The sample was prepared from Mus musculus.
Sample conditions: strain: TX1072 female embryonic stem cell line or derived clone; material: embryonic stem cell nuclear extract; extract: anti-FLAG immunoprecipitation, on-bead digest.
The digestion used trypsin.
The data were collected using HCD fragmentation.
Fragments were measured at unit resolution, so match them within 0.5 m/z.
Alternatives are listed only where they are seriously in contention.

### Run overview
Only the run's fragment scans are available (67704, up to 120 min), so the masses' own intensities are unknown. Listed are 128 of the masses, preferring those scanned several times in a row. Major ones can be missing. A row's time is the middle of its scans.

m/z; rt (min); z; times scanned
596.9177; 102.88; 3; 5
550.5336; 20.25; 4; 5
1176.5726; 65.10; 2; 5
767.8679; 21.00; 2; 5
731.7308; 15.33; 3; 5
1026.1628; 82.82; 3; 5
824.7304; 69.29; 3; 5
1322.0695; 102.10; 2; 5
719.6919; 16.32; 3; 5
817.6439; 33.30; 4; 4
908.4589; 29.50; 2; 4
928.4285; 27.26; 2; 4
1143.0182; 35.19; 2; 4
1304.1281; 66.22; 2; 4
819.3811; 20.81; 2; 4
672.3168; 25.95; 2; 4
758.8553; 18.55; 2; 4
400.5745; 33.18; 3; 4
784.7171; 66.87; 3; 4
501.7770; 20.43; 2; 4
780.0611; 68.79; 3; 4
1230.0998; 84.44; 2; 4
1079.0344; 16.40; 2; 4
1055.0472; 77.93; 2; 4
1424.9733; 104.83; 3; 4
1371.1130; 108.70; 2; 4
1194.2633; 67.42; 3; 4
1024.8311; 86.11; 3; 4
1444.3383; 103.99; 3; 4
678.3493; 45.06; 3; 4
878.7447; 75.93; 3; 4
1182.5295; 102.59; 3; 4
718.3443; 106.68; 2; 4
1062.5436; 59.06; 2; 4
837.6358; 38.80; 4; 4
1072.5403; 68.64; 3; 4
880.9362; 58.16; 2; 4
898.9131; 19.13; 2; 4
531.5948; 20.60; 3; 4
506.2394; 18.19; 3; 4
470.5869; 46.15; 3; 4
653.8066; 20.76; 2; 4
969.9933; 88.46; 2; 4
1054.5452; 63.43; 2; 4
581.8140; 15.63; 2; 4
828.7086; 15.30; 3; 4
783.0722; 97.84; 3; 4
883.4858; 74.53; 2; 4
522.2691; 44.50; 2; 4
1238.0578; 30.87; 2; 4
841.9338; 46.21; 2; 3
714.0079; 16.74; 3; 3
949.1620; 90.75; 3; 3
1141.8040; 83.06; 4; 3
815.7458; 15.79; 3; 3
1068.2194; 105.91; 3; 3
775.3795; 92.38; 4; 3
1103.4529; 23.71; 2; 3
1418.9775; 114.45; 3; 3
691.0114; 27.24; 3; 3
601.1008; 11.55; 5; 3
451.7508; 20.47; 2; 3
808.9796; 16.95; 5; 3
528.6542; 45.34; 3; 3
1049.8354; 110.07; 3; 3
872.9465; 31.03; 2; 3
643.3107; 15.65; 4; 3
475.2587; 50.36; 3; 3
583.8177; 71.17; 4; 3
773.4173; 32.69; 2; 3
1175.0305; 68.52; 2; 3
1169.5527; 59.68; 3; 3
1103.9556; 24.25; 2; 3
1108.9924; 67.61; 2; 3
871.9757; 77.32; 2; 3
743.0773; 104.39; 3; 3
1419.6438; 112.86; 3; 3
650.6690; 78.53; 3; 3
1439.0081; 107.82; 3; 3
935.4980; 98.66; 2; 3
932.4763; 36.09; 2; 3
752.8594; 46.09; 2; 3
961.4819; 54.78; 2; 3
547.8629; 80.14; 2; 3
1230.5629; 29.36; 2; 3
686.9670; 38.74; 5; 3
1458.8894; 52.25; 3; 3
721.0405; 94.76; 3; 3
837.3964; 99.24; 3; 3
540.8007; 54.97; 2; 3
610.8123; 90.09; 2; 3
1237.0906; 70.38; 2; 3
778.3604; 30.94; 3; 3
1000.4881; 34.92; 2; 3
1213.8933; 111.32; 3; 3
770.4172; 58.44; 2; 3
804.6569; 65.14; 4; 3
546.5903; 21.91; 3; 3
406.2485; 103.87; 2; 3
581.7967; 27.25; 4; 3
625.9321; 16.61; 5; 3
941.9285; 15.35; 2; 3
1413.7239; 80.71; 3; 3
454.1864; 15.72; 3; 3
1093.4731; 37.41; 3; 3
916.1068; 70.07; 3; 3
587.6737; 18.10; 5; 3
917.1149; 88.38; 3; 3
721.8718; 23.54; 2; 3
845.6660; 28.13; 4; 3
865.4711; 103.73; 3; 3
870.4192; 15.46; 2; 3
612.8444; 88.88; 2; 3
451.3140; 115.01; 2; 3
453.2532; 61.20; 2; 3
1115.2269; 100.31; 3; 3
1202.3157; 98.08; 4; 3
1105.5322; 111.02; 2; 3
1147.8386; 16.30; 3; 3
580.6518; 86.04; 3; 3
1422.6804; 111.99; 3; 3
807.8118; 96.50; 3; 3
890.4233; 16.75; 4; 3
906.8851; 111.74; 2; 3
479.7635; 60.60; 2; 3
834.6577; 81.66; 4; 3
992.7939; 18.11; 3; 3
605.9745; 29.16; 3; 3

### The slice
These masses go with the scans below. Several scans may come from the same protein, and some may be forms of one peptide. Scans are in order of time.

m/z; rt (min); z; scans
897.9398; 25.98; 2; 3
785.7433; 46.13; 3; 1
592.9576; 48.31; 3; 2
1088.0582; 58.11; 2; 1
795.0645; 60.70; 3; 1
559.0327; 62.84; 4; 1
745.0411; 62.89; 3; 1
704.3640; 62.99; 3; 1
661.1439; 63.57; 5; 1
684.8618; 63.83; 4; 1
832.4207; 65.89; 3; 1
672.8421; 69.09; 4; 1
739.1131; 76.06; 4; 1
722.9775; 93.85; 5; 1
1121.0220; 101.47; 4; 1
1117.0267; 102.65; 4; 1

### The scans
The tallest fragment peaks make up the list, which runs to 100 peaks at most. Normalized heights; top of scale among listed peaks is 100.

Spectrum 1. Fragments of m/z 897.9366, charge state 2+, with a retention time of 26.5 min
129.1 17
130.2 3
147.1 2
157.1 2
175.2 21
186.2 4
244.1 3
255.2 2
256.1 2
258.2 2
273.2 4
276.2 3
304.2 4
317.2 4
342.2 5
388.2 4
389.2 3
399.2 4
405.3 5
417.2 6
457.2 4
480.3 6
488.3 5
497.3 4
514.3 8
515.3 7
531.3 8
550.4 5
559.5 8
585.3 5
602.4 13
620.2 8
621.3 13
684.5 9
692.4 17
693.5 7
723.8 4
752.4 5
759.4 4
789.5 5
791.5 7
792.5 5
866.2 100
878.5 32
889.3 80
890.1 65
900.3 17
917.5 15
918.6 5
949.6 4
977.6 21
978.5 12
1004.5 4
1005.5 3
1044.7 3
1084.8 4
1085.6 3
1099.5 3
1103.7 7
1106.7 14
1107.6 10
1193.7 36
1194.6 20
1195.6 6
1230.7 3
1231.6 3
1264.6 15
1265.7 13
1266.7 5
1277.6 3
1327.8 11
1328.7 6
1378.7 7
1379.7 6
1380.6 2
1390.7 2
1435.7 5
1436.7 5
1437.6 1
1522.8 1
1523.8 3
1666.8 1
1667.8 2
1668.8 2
Best hit: KGSSGNASEVSVACLTER
Reliability: high
Peak annotations: y_1-H2O (157.1) | y_1 (175.2) | b_2 (186.2) | b_3-H2O (255.2) | b_3 (273.2) | y_2 (304.2) | b_4-H2O (342.2) | y_3-NH3 (388.2) | b_5-H2O (399.2) | y_3 (405.3) | b_5 (417.2) | b_6-NH3 (514.3) | b_6 (531.3) | b_7-NH3 (585.3) | b_7 (602.4) | y_5 (621.3) | y_6 (692.4) | y_6 isotope (693.5) | y_7 (791.5) | y_7 isotope (792.5) | y_8 (878.5) | prec-H2O^2 (889.3) | b_10 (917.5) | b_10 isotope (918.6) | y_9 (977.6) | y_9 isotope (978.5) | b_11 (1004.5) | b_12 (1103.7) | y_10 (1106.7) | y_10 isotope (1107.6) | y_11 (1193.7) | y_11 isotope (1194.6) | y_12 (1264.6) | y_12 isotope (1265.7) | b_14 (1277.6) | y_13 (1378.7) | y_13 isotope (1379.7) | b_15 (1390.7) | y_14 (1435.7) | y_14 isotope (1436.7) | y_15 (1522.8) | y_17 (1666.8)

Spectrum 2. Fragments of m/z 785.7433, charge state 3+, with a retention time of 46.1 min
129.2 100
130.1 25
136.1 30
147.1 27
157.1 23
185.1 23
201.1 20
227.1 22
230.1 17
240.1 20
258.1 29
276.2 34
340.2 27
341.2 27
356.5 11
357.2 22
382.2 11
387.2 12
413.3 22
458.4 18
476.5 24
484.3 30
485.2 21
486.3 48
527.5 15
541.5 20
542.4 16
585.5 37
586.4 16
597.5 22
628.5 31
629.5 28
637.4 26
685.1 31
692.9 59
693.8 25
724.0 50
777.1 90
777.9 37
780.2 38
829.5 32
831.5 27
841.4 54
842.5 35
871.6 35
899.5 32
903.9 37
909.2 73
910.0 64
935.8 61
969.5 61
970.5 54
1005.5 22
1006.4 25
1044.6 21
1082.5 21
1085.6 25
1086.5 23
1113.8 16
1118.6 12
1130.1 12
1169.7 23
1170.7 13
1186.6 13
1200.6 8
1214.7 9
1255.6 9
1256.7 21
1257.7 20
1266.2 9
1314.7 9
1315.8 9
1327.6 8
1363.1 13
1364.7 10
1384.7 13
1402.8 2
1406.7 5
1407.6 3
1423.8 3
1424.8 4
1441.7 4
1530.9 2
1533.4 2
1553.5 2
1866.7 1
Best hit: LDKEKAETLASSLQEDLAHTR
Reliability: high
Peak annotations: y_1-H2O (157.1) | a_2 (201.1) | y_2-H2O (258.1) | y_2 (276.2) | b_3-NH3 (340.2) | b_3 (357.2) | y_3 (413.3) | b_8^2 (458.4) | y_4 (484.3) | b_4 (486.3) | b_10-H2O^2 (541.5) | y_10^2 (585.5) | y_5 (597.5) | b_12-H2O^2 or y_11^2 (628.5) | b_12^2 (637.4) | b_13-H2O^2 (685.1) | y_7 (841.4) | y_7 isotope (842.5) | y_16^2 (871.6) | y_17^2 (935.8) | y_8 (969.5) | y_9 (1082.5) | y_10 (1169.7) | y_10 isotope (1170.7) | b_11 (1186.6) | y_11 (1256.7) | y_11 isotope (1257.7) | y_12 (1327.6) | y_13-NH3 (1423.8)

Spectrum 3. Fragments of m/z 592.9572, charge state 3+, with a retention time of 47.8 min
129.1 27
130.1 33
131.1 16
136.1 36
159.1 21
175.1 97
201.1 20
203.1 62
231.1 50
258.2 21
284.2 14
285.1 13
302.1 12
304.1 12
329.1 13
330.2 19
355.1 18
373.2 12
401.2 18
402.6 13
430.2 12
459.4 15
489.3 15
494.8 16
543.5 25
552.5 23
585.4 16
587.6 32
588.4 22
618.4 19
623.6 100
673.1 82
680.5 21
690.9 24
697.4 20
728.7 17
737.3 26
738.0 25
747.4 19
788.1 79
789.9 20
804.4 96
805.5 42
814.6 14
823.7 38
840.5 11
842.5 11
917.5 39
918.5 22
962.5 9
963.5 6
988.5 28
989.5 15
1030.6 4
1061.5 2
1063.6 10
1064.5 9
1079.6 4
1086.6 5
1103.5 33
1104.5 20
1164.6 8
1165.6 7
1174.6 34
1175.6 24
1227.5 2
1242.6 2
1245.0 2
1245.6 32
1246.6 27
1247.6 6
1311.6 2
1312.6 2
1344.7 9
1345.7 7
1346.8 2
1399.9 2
Best hit: unidentified

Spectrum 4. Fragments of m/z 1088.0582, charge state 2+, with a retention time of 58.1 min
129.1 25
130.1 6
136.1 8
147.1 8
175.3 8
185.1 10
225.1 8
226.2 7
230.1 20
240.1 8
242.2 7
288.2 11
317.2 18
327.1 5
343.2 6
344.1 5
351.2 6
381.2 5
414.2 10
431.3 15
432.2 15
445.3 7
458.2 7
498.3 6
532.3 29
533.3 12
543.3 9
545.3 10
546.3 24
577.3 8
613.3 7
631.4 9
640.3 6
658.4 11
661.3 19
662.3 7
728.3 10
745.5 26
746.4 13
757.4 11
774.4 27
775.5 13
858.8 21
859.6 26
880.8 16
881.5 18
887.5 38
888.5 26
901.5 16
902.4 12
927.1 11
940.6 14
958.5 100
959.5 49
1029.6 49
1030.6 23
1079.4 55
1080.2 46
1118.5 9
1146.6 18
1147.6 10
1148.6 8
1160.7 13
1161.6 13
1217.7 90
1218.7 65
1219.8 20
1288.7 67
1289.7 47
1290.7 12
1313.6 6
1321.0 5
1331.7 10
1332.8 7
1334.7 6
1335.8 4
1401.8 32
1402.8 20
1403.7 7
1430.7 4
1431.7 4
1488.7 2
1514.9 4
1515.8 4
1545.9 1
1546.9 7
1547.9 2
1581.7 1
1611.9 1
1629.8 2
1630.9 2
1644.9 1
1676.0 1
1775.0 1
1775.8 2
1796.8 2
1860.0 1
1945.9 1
Best hit: TKSNDDLLAGMAGGVNVTNGIK
Reliability: high
Peak annotations: y_1-H2O (129.1) | y_1 (147.1) | b_2 (230.1) | y_2-H2O (242.2) | b_3 or y_3 (317.2) | b_4-NH3 (414.2) | b_4 or y_4 (431.3) | y_5 (532.3) | y_5 isotope (533.3) | b_5 (546.3) | y_6-H2O (613.3) | y_6 (631.4) | b_6 (661.3) | b_6 isotope (662.3) | y_7-NH3 (728.3) | y_7 (745.5) | b_7-NH3 (757.4) | b_7 (774.4) | b_7 isotope (775.5) | b_8 (887.5) | b_8 isotope (888.5) | y_9 (901.5) | y_9 isotope (902.4) | y_10-H2O or b_9-H2O (940.6) | y_10 or b_9 (958.5) | y_11 (1029.6) | y_11 isotope (1030.6) | prec-H2O^2 (1079.4) | a_11 (1118.5) | b_11 (1146.6) | b_11 isotope (1147.6) | y_12 (1160.7) | y_13 (1217.7) | y_13 isotope (1218.7) | y_14 (1288.7) | y_14 isotope (1289.7) | b_14-H2O (1313.6) | b_14 (1331.7) | b_14 isotope (1332.8) | y_15 (1401.8) | y_15 isotope (1402.8) | b_15 (1430.7) | b_15 isotope (1431.7) | y_16 (1514.9) | y_16 isotope (1515.8) | y_17-H2O (1611.9)

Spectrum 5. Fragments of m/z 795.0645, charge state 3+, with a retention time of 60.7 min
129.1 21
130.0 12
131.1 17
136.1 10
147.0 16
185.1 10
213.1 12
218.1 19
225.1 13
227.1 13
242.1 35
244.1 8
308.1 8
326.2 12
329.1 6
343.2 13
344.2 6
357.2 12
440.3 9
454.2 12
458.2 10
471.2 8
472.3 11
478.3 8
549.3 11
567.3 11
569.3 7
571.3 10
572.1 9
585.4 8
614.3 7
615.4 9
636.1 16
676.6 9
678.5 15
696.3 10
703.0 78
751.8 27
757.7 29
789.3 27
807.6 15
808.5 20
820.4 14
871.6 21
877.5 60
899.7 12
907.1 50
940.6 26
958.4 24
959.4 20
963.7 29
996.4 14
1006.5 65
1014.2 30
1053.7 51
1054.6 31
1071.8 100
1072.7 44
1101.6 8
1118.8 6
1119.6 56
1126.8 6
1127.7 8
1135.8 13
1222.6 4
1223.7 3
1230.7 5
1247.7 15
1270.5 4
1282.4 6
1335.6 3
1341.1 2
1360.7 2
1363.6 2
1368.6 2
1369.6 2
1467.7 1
Best hit: LQDTIAKVEDEYRAFQEEAK
Reliability: high
Peak annotations: y_1-H2O (129.1) | immonium Y (136.1) | y_1 (147.0) | y_2 (218.1) | b_2-NH3 (225.1) | b_2 (242.1) | b_3 (357.2) | b_4-H2O (440.3) | b_4 (458.2) | b_5 (571.3) | a_6 (614.3) | y_10^2 (636.1) | y_17^3 (676.6) | b_12^2 (703.0) | y_12^2 or y_19^3 (757.7) | prec-H2O^3 (789.3) | y_13^2 (807.6) | y_14^2 (871.6) | y_15^2 (907.1) | y_16^2 (963.7) | y_17^2 (1014.2) | y_18^2 (1071.8) | y_19^2 (1135.8) | y_10 (1270.5)

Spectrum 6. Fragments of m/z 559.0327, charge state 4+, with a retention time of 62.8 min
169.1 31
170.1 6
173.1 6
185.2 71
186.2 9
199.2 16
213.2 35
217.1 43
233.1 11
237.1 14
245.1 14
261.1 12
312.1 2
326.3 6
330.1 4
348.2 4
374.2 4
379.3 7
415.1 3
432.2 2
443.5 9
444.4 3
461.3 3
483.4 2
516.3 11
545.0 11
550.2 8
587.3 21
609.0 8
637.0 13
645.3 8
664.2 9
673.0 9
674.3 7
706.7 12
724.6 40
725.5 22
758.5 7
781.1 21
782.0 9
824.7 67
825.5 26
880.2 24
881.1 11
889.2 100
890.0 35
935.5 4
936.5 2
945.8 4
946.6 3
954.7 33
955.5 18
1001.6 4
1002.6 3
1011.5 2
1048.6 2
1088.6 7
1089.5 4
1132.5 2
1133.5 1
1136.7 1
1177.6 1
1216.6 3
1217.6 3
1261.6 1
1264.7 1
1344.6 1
Best hit: VILMESLCQQSDKLEHFGR
Reliability: high
Peak annotations: a_2 (185.2) | b_2 (213.2) | b_3 (326.3) | y_3 (379.3) | y_12^3 (483.4) | y_4 (516.3) | y_9^2 (545.0) | y_14^3 (550.2) | y_10^2 (609.0) | y_16^3 (637.0) | y_5 (645.3) | y_11^2 (673.0) | y_12^2 (724.6) | y_6 (758.5) | y_13^2 (781.1) | y_14^2 (824.7) | y_15^2 (889.2) | y_16^2 (954.7) | y_9 (1088.6) | y_9 isotope (1089.5) | y_10 (1216.6) | y_10 isotope (1217.6) | y_11 (1344.6)

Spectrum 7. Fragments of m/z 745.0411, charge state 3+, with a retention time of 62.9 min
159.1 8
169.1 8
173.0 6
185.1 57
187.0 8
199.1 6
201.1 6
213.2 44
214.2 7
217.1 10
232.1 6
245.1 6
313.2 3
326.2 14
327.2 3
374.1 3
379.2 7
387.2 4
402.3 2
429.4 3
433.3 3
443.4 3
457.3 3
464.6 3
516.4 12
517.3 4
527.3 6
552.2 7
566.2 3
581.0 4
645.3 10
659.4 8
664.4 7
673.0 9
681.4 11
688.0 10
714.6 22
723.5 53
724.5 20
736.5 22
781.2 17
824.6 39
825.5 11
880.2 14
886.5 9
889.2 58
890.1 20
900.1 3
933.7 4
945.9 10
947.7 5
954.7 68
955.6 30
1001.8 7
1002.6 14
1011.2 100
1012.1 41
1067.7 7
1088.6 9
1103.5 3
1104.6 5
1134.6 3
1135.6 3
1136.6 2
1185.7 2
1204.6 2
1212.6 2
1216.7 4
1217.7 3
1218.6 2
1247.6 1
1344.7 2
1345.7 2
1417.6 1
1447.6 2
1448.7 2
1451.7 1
Same neutral mass as scan 6, in a different charge state and at about the same time. The peaks in common include that scan's y_9, y_10, y_11, y_11^2, y_13^2, y_14^2, y_15^2 and y_16^2.
Best hit: VILMESLCQQSDKLEHFGR
Reliability: high
Peak annotations: a_2 (185.1) | b_2 (213.2) | y_2 (232.1) | b_3 (326.2) | y_3 (379.2) | b_4 (457.3) | y_4 (516.4) | y_4 isotope (517.3) | y_5 (645.3) | y_11^2 (673.0) | y_13^2 (781.2) | y_14^2 (824.6) | y_15-H2O^2 or y_15-NH3^2 (880.2) | y_7 (886.5) | y_15^2 (889.2) | y_16-NH3^2 or y_16-H2O^2 (945.9) | y_16^2 (954.7) | y_17^2 (1011.2) | y_18^2 (1067.7) | y_9 (1088.6) | y_10 (1216.7) | y_10 isotope (1217.7) | y_11 (1344.7) | y_11 isotope (1345.7) | y_12 (1447.6) | y_12 isotope (1448.7)

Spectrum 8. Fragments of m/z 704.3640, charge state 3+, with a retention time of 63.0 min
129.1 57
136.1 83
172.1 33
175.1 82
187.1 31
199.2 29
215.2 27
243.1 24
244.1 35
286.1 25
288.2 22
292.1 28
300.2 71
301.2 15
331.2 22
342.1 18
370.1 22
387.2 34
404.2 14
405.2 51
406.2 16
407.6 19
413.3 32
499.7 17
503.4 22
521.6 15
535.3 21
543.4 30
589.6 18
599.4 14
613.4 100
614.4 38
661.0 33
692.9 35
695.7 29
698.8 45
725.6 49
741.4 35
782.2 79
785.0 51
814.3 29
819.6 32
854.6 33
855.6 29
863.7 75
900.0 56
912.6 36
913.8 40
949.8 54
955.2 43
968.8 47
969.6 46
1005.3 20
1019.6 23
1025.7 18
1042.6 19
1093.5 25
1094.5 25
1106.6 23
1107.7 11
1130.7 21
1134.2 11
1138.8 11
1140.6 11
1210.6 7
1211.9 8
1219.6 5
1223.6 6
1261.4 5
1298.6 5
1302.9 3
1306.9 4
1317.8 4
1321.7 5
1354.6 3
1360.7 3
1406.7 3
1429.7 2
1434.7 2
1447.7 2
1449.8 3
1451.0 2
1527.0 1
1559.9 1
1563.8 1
Best hit: GRVYNYMNAVERDLAALR
Reliability: high
Peak annotations: immonium Y (136.1) | y_1 (175.1) | y_2 (288.2) | y_3-NH3 (342.1) | b_8^2 (499.7) | y_9^2 (521.6) | b_9^2 (535.3) | y_5 (543.4) | prec-H2O^3 (698.8) | b_13^2 (785.0) | y_7 (814.3) | y_15^2 (900.0) | b_16^2 (912.6) | y_16^2 (949.8) | b_17^2 (968.8) | y_9 (1042.6) | y_11-NH3 (1210.6)

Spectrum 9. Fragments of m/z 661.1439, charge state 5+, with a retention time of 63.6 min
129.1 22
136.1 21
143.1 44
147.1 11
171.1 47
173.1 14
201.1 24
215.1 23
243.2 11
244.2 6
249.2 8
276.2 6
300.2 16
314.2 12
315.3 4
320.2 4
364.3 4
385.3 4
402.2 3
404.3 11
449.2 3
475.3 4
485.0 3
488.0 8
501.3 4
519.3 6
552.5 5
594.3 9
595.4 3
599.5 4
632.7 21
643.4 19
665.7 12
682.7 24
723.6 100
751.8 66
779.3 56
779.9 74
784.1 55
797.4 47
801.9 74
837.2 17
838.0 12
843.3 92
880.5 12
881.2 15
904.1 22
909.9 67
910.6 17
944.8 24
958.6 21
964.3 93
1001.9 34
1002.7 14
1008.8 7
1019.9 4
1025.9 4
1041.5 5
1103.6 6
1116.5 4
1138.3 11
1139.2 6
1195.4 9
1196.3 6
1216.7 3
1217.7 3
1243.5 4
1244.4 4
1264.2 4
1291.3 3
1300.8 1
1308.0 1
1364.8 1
Best hit: VAELYSIHNSGDKSDIQDLLESVRLDKEK
Reliability: high
Peak annotations: y_1-H2O (129.1) | immonium Y (136.1) | a_2 (143.1) | y_1 (147.1) | b_2 (171.1) | y_2 (276.2) | b_3 (300.2) | a_4 (385.3) | y_3 (404.3) | y_8^2 (488.0) | y_4 (519.3) | y_9^2 (552.5) | y_11^2 (665.7) | b_14^2 (751.8) | y_21^3 (797.4) | y_14^2 (843.3) | y_23^3 (880.5) | y_24^3 (909.9) | y_16^2 (944.8) | y_25^3 (964.3) | y_26^3 (1001.9) | y_17^2 (1008.8) | y_9 (1103.6) | y_20^2 (1138.3) | y_21^2 (1195.4) | y_10 (1216.7)

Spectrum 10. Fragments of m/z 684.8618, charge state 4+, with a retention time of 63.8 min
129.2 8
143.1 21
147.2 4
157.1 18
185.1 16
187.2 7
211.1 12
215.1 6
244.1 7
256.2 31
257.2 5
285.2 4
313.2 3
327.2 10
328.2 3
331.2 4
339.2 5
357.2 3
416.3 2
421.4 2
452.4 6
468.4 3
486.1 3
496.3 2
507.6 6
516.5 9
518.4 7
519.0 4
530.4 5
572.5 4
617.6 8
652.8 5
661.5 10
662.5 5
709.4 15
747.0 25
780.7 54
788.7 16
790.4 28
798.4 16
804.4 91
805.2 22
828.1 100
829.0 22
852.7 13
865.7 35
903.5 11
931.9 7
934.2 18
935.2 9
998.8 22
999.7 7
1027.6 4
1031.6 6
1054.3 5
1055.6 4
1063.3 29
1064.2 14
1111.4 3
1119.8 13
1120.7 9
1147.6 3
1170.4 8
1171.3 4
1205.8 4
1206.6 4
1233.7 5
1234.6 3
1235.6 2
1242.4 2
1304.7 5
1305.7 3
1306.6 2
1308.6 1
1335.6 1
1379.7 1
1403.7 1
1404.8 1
Best hit: AALAATLEEYKATVASDQIEMNRLK
Reliability: high
Peak annotations: y_1-H2O (129.2) | b_2 (143.1) | y_1 (147.2) | b_3 (256.2) | b_4 (327.2) | y_5^2 (331.2) | y_3 (416.3) | y_7^2 (452.4) | y_8^2 (516.5) | y_4 (530.4) | y_5 (661.5) | y_5 isotope (662.5) | y_18^3 (709.4) | y_19^3 (747.0) | y_20^3 (780.7) | y_14^2 (788.7) | y_6 (790.4) | y_21-H2O^3 or y_21-NH3^3 (798.4) | y_21^3 (804.4) | y_22^3 (828.1) | y_15^2 (852.7) | y_23^3 (865.7) | y_7 (903.5) | y_16^2 (934.2) | y_17^2 (998.8) | y_8 (1031.6) | y_18^2 (1063.3) | y_19^2 (1119.8) | y_20^2 (1170.4) | y_21^2 (1205.8) | y_10 (1233.7) | y_10 isotope (1234.6) | y_11 (1304.7) | y_11 isotope (1305.7) | y_12 (1403.7) | y_12 isotope (1404.8)

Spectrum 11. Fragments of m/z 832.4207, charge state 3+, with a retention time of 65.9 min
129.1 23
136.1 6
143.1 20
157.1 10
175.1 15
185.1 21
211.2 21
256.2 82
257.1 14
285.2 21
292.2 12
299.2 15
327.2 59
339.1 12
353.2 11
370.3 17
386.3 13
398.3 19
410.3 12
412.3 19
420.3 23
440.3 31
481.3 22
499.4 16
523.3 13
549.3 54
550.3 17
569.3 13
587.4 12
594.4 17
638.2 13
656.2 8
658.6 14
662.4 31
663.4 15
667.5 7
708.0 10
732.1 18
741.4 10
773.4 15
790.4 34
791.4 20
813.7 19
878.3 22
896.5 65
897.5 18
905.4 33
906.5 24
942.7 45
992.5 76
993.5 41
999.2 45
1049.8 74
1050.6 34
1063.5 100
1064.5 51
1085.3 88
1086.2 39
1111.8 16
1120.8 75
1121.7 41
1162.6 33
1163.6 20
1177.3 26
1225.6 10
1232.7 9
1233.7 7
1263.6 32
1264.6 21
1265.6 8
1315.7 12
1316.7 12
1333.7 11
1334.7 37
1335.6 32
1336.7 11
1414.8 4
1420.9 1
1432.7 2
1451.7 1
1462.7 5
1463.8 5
Compared with scan 10, this peptide measures about 241.18 Da lighter. Recurring here: scan 10's b_2, b_3 and b_4. Shifted by that mass: that scan's y_3 to 175.1 (y_1 here), y_5 to 420.3 (y_3 here), y_6 to 549.3 (y_4 here), y_7 to 662.4 (y_5 here), y_8 to 790.4 (y_6 here).
Best hit: AALAATLEEYKATVASDQIEMNR
Reliability: high
Peak annotations: immonium Y (136.1) | b_2 (143.1) | y_1-H2O (157.1) | y_1 (175.1) | b_3 (256.2) | a_4 (299.2) | b_4 (327.2) | a_5 (370.3) | b_5 (398.3) | y_3 (420.3) | b_6-H2O (481.3) | b_6 (499.4) | y_4 (549.3) | y_4 isotope (550.3) | b_7-H2O (594.4) | b_13-H2O^2 (658.6) | y_5 (662.4) | y_5 isotope (663.4) | b_13^2 (667.5) | b_14-H2O^2 (708.0) | y_13^2 (732.1) | b_8 (741.4) | y_6-NH3 (773.4) | y_6 (790.4) | y_6 isotope (791.4) | y_14^2 (813.7) | y_15^2 (878.3) | y_7 (905.4) | y_7 isotope (906.5) | y_16^2 (942.7) | y_8 (992.5) | y_8 isotope (993.5) | y_17^2 (999.2) | y_18^2 (1049.8) | y_9 (1063.5) | y_9 isotope (1064.5) | y_19^2 (1085.3) | y_20-H2O^2 (1111.8) | y_20^2 (1120.8) | y_10 (1162.6) | y_10 isotope (1163.6) | y_21^2 (1177.3) | b_12 (1232.7) | b_12 isotope (1233.7) | y_11 (1263.6) | y_11 isotope (1264.6) | b_13-H2O (1315.7) | y_12-H2O or b_13-NH3 (1316.7) | b_13 (1333.7) | y_12 (1334.7) | y_12 isotope (1335.6) | b_14-H2O (1414.8) | b_14 (1432.7) | y_13 (1462.7) | y_13 isotope (1463.8)

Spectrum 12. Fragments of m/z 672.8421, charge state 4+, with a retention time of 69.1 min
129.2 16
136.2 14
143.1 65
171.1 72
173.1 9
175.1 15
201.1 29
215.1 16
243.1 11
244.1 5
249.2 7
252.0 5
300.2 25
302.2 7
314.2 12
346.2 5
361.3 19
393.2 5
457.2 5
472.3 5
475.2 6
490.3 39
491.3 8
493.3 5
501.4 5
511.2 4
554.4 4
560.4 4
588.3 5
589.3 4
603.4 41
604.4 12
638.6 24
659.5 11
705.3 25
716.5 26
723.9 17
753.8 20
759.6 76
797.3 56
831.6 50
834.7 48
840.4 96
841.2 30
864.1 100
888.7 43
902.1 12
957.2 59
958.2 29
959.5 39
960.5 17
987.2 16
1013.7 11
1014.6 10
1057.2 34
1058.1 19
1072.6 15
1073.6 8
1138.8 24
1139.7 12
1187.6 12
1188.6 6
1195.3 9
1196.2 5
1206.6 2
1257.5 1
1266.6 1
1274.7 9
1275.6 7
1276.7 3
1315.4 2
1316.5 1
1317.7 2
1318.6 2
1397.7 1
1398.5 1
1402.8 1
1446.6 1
Relative to scan 9, the neutral mass is about 613.34 Da lighter. Shared peaks include that scan's b_2 and b_3. Shifted by that mass, divided by the ion's charge: that scan's y_9 to 490.3 (y_4 here), y_10 to 603.4 (y_5 here), y_21^2 to 888.7 (y_16^2 here), y_24^3 to 705.3 (y_19^3 here), y_26^3 to 797.3 (y_21^3 here).
Best hit: VAELYSIHNSGDKSDIQDLLESVR
Reliability: high
Peak annotations: immonium Y (136.2) | a_2 (143.1) | b_2 (171.1) | y_1 (175.1) | b_3 (300.2) | y_5^2 (302.2) | y_3 (361.3) | b_8^2 (457.2) | y_4-H2O (472.3) | y_4 (490.3) | y_4 isotope (491.3) | y_5 (603.4) | y_5 isotope (604.4) | y_17^3 (638.6) | y_19^3 (705.3) | y_6 (716.5) | y_13^2 (759.6) | y_21^3 (797.3) | y_15^2 or y_7 (831.6) | y_22^3 (840.4) | y_23^3 (864.1) | y_16^2 (888.7) | y_17^2 (957.2) | y_8 (959.5) | y_8 isotope (960.5) | b_18^2 (987.2) | y_18^2 (1013.7) | y_19^2 (1057.2) | y_9 (1072.6) | y_9 isotope (1073.6) | y_20^2 (1138.8) | y_10 (1187.6) | y_10 isotope (1188.6) | y_21^2 (1195.3) | y_11 (1274.7) | y_11 isotope (1275.6) | y_12 (1402.8)

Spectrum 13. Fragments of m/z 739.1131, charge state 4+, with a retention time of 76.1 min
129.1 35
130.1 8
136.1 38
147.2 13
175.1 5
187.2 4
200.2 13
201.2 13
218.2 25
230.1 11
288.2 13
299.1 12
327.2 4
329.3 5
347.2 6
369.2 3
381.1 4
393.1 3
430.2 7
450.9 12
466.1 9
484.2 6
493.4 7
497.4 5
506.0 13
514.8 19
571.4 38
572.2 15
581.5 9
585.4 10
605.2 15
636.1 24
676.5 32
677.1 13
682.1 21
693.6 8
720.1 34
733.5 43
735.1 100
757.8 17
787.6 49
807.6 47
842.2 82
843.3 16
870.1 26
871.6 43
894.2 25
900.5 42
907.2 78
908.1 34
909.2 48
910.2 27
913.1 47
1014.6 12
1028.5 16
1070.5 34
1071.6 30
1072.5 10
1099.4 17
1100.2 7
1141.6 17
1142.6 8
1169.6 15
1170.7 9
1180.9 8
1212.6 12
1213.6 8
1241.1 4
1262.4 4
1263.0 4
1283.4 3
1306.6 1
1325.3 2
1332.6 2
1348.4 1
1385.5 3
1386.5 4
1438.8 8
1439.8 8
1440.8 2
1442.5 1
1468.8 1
Compared with scan 5, the neutral mass is about 570.25 Da heavier. Shared peaks include scan 5's y_1, y_2, y_10^2, y_13^2, y_14^2 and y_17^3. Shifted by that mass: that scan's b_4 to 1028.5 (b_9 here).
Best hit: NDANRLQDTIAKVEDEYRAFQEEAK
Reliability: high
Peak annotations: y_1-H2O (129.1) | immonium Y (136.1) | y_1 (147.2) | y_2-H2O (200.2) | y_2 (218.2) | b_2 (230.1) | y_3-H2O (329.3) | y_3 (347.2) | y_12^3 or b_9-H2O^2 (506.0) | b_9^2 (514.8) | y_14^3 (581.5) | y_15^3 or b_16^3 (605.2) | y_10^2 (636.1) | y_17^3 (676.5) | y_11^2 (693.6) | b_13^2 (720.1) | y_12^2 or y_19^3 (757.8) | y_13^2 (807.6) | b_15^2 (842.2) | b_22^3 (870.1) | y_14^2 (871.6) | y_15^2 or b_16^2 (907.2) | y_23^3 (909.2) | b_23^3 (913.1) | b_9 (1028.5) | y_9 or b_10 (1141.6) | b_11 (1212.6) | b_11 isotope (1213.6) | y_11 (1385.5) | b_13 (1439.8) | b_13 isotope (1440.8)

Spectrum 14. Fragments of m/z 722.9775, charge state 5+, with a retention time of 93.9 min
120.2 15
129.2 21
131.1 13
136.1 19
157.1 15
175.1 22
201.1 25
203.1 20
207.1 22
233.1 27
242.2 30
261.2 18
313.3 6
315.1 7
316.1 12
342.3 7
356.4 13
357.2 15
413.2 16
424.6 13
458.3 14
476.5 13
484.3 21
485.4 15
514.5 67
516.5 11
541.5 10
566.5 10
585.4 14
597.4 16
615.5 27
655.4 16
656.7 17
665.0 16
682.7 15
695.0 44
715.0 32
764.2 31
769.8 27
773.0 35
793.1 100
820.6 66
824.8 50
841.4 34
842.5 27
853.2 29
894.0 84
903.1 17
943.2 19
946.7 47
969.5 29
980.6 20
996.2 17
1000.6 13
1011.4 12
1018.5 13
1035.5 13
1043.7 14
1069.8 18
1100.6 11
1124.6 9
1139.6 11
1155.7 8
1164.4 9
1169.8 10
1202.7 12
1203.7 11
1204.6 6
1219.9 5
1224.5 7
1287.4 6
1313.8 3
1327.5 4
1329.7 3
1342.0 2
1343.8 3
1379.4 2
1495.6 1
Relative to scan 2, this peptide measures about 1255.64 Da heavier. The peaks in common include scan 2's y_3, y_4, y_5, y_7, y_8 and y_10^2.
Best hit: SDIQDLLESVRLDKEKAETLASSLQEDLAHTR
Reliability: high
Peak annotations: y_1-H2O (157.1) | y_1 (175.1) | b_2 (203.1) | y_3^2 (207.1) | b_3 (316.1) | y_3 (413.2) | y_4 (484.3) | y_10^2 (585.4) | y_5 (597.4) | y_7 (841.4) | y_25^3 (943.2) | y_8 (969.5) | y_26^3 (980.6) | y_27^3 (1018.5) | b_18^2 (1035.5) | b_10 (1100.6)

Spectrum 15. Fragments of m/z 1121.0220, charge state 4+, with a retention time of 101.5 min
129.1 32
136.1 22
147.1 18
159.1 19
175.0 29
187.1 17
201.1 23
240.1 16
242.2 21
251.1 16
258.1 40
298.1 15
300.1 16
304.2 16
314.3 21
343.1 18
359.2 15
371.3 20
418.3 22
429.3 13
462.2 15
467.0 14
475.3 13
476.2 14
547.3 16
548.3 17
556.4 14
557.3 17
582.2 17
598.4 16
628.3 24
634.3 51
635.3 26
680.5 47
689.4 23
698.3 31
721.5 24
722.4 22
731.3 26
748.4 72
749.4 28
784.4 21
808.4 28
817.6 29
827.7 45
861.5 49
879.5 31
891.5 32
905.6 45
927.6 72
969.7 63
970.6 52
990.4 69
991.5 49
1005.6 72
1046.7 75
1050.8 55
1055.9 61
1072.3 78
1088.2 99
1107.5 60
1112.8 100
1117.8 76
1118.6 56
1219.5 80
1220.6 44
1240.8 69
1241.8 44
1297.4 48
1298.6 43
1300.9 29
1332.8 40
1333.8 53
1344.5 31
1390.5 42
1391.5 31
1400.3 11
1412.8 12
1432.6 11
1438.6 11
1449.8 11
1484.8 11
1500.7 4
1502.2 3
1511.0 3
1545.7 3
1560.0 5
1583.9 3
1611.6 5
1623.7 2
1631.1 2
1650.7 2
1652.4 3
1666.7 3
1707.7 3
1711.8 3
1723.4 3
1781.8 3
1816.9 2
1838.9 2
Best hit: IHQM[+15.9949]EENQHSTSEELQ[+0.9840]ATLQELADLQQITQELNSENER
Reliability: medium
Peak annotations: y_1 (175.0) | b_2 (251.1) | y_2 (304.2) | y_3 (418.3) | y_4 (547.3) | b_9^2 (582.2) | y_5 (634.3) | y_5 isotope (635.3) | y_6-NH3 or y_12^2 (731.3) | y_6 (748.4) | y_6 isotope (749.4) | b_6 or b_13^2 (784.4) | y_7 (861.5) | b_15^2 (905.6) | b_24^3 (927.6) | y_8 (990.4) | y_8 isotope (991.5) | b_17^2 (1005.6) | b_27^3 (1050.8) | b_18^2 (1055.9) | b_19^2 (1112.8) | y_10 (1219.5) | y_10 isotope (1220.6) | b_22^2 (1297.4) | y_11 (1332.8) | b_24^2 (1390.5) | b_12 (1438.6) | b_26-H2O^2 (1502.2) | b_26^2 (1511.0) | y_29-H2O^2 (1650.7) | a_15 (1781.8) | y_15 (1816.9)

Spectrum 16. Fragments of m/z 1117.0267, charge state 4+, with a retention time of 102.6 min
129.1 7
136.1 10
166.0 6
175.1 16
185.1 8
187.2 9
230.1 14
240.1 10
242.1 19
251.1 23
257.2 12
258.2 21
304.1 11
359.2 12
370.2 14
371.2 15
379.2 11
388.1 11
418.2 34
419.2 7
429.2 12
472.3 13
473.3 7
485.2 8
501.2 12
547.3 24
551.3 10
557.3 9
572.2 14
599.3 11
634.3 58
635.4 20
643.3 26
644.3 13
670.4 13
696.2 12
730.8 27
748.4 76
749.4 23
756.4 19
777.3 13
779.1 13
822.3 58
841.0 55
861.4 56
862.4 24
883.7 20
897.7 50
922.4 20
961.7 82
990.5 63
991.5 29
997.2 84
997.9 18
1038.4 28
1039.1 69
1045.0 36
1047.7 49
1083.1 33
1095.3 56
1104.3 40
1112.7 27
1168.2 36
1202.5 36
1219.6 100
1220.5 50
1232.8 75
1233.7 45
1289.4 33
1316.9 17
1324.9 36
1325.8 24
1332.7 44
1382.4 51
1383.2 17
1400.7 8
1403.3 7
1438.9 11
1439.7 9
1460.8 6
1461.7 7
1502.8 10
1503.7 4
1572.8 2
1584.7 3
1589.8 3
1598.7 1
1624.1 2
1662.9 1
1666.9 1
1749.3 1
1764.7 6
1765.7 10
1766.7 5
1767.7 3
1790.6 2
Best hit: IHQMEENQHSTSEELQATLQELADLQQITQELNSENER with an M+1 precursor
Reliability: low
Runners-up: IHQMEEN[+0.9840]QHSTSEELQATLQELADLQQITQELNSENER [very low]; IHQMEENQHSTSEELQATLQELADLQ[+0.9840]QITQELNSENER [very low]
Peak annotations (top candidate): y_1 (175.1) | b_2 (251.1) | y_2 (304.1) | b_3 (379.2) | y_3 (418.2) | y_3 isotope (419.2) | y_4 (547.3) | y_5 (634.3) | y_5 isotope (635.4) | y_6 (748.4) | y_6 isotope (749.4) | b_20^3 (779.1) | b_21^3 (822.3) | b_14^2 (841.0) | y_7 (861.4) | y_7 isotope (862.4) | b_23^3 (883.7) | b_15^2 (897.7) | b_16^2 (961.7) | y_8 (990.5) | y_8 isotope (991.5) | b_17^2 (997.2) | b_27^3 (1045.0) | b_18^2 (1047.7) | b_19-H2O^2 (1095.3) | b_19^2 (1104.3) | b_20^2 (1168.2) | y_10 (1219.6) | y_10 isotope (1220.5) | b_21^2 (1232.8) | b_22^2 (1289.4) | b_23^2 (1324.9) | y_11 (1332.7) | b_24^2 (1382.4) | b_25^2 (1438.9) | y_12 (1460.8) | y_12 isotope (1461.7) | b_26^2 (1502.8)

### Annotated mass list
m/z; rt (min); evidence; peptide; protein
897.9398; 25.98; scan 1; KGSSGNASEVSVACLTER; Specc1l
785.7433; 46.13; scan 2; LDKEKAETLASSLQEDLAHTR; Specc1l
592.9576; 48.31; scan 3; unknown; -
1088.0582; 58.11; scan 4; TKSNDDLLAGMAGGVNVTNGIK; Specc1l
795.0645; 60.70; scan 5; LQDTIAKVEDEYRAFQEEAK; Specc1l
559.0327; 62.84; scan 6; VILMESLCQQSDKLEHFGR; Specc1l
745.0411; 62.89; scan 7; VILMESLCQQSDKLEHFGR; Specc1l
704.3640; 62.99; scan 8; GRVYNYMNAVERDLAALR; Specc1l
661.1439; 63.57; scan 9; VAELYSIHNSGDKSDIQDLLESVRLDKEK; Specc1l
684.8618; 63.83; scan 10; AALAATLEEYKATVASDQIEMNRLK; Specc1l
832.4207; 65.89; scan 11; AALAATLEEYKATVASDQIEMNR; Specc1l
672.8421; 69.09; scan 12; VAELYSIHNSGDKSDIQDLLESVR; Specc1l
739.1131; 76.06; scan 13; NDANRLQDTIAKVEDEYRAFQEEAK; Specc1l
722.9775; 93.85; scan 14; SDIQDLLESVRLDKEKAETLASSLQEDLAHTR; Specc1l
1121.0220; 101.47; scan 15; IHQM[+15.9949]EENQHSTSEELQ[+0.9840]ATLQELADLQQITQELNSENER (uncertain); Specc1l, if the peptide is right
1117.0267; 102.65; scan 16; IHQMEENQHSTSEELQATLQELADLQQITQELNSENER with an M+1 precursor (uncertain); Specc1l, if the peptide is right

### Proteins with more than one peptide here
- Scans 1, 2, 4, 5, 6, 7, 8, 9, 10, 11, 12, 13 and 14: 12 peptides of Cytospin-A (Specc1l, Q2KN98). These scans cover residues 52-73, 383-400, 444-462, 557-581, 591-660 and 806-823 of its 1118 residues. Scans 15 and 16 may belong here too.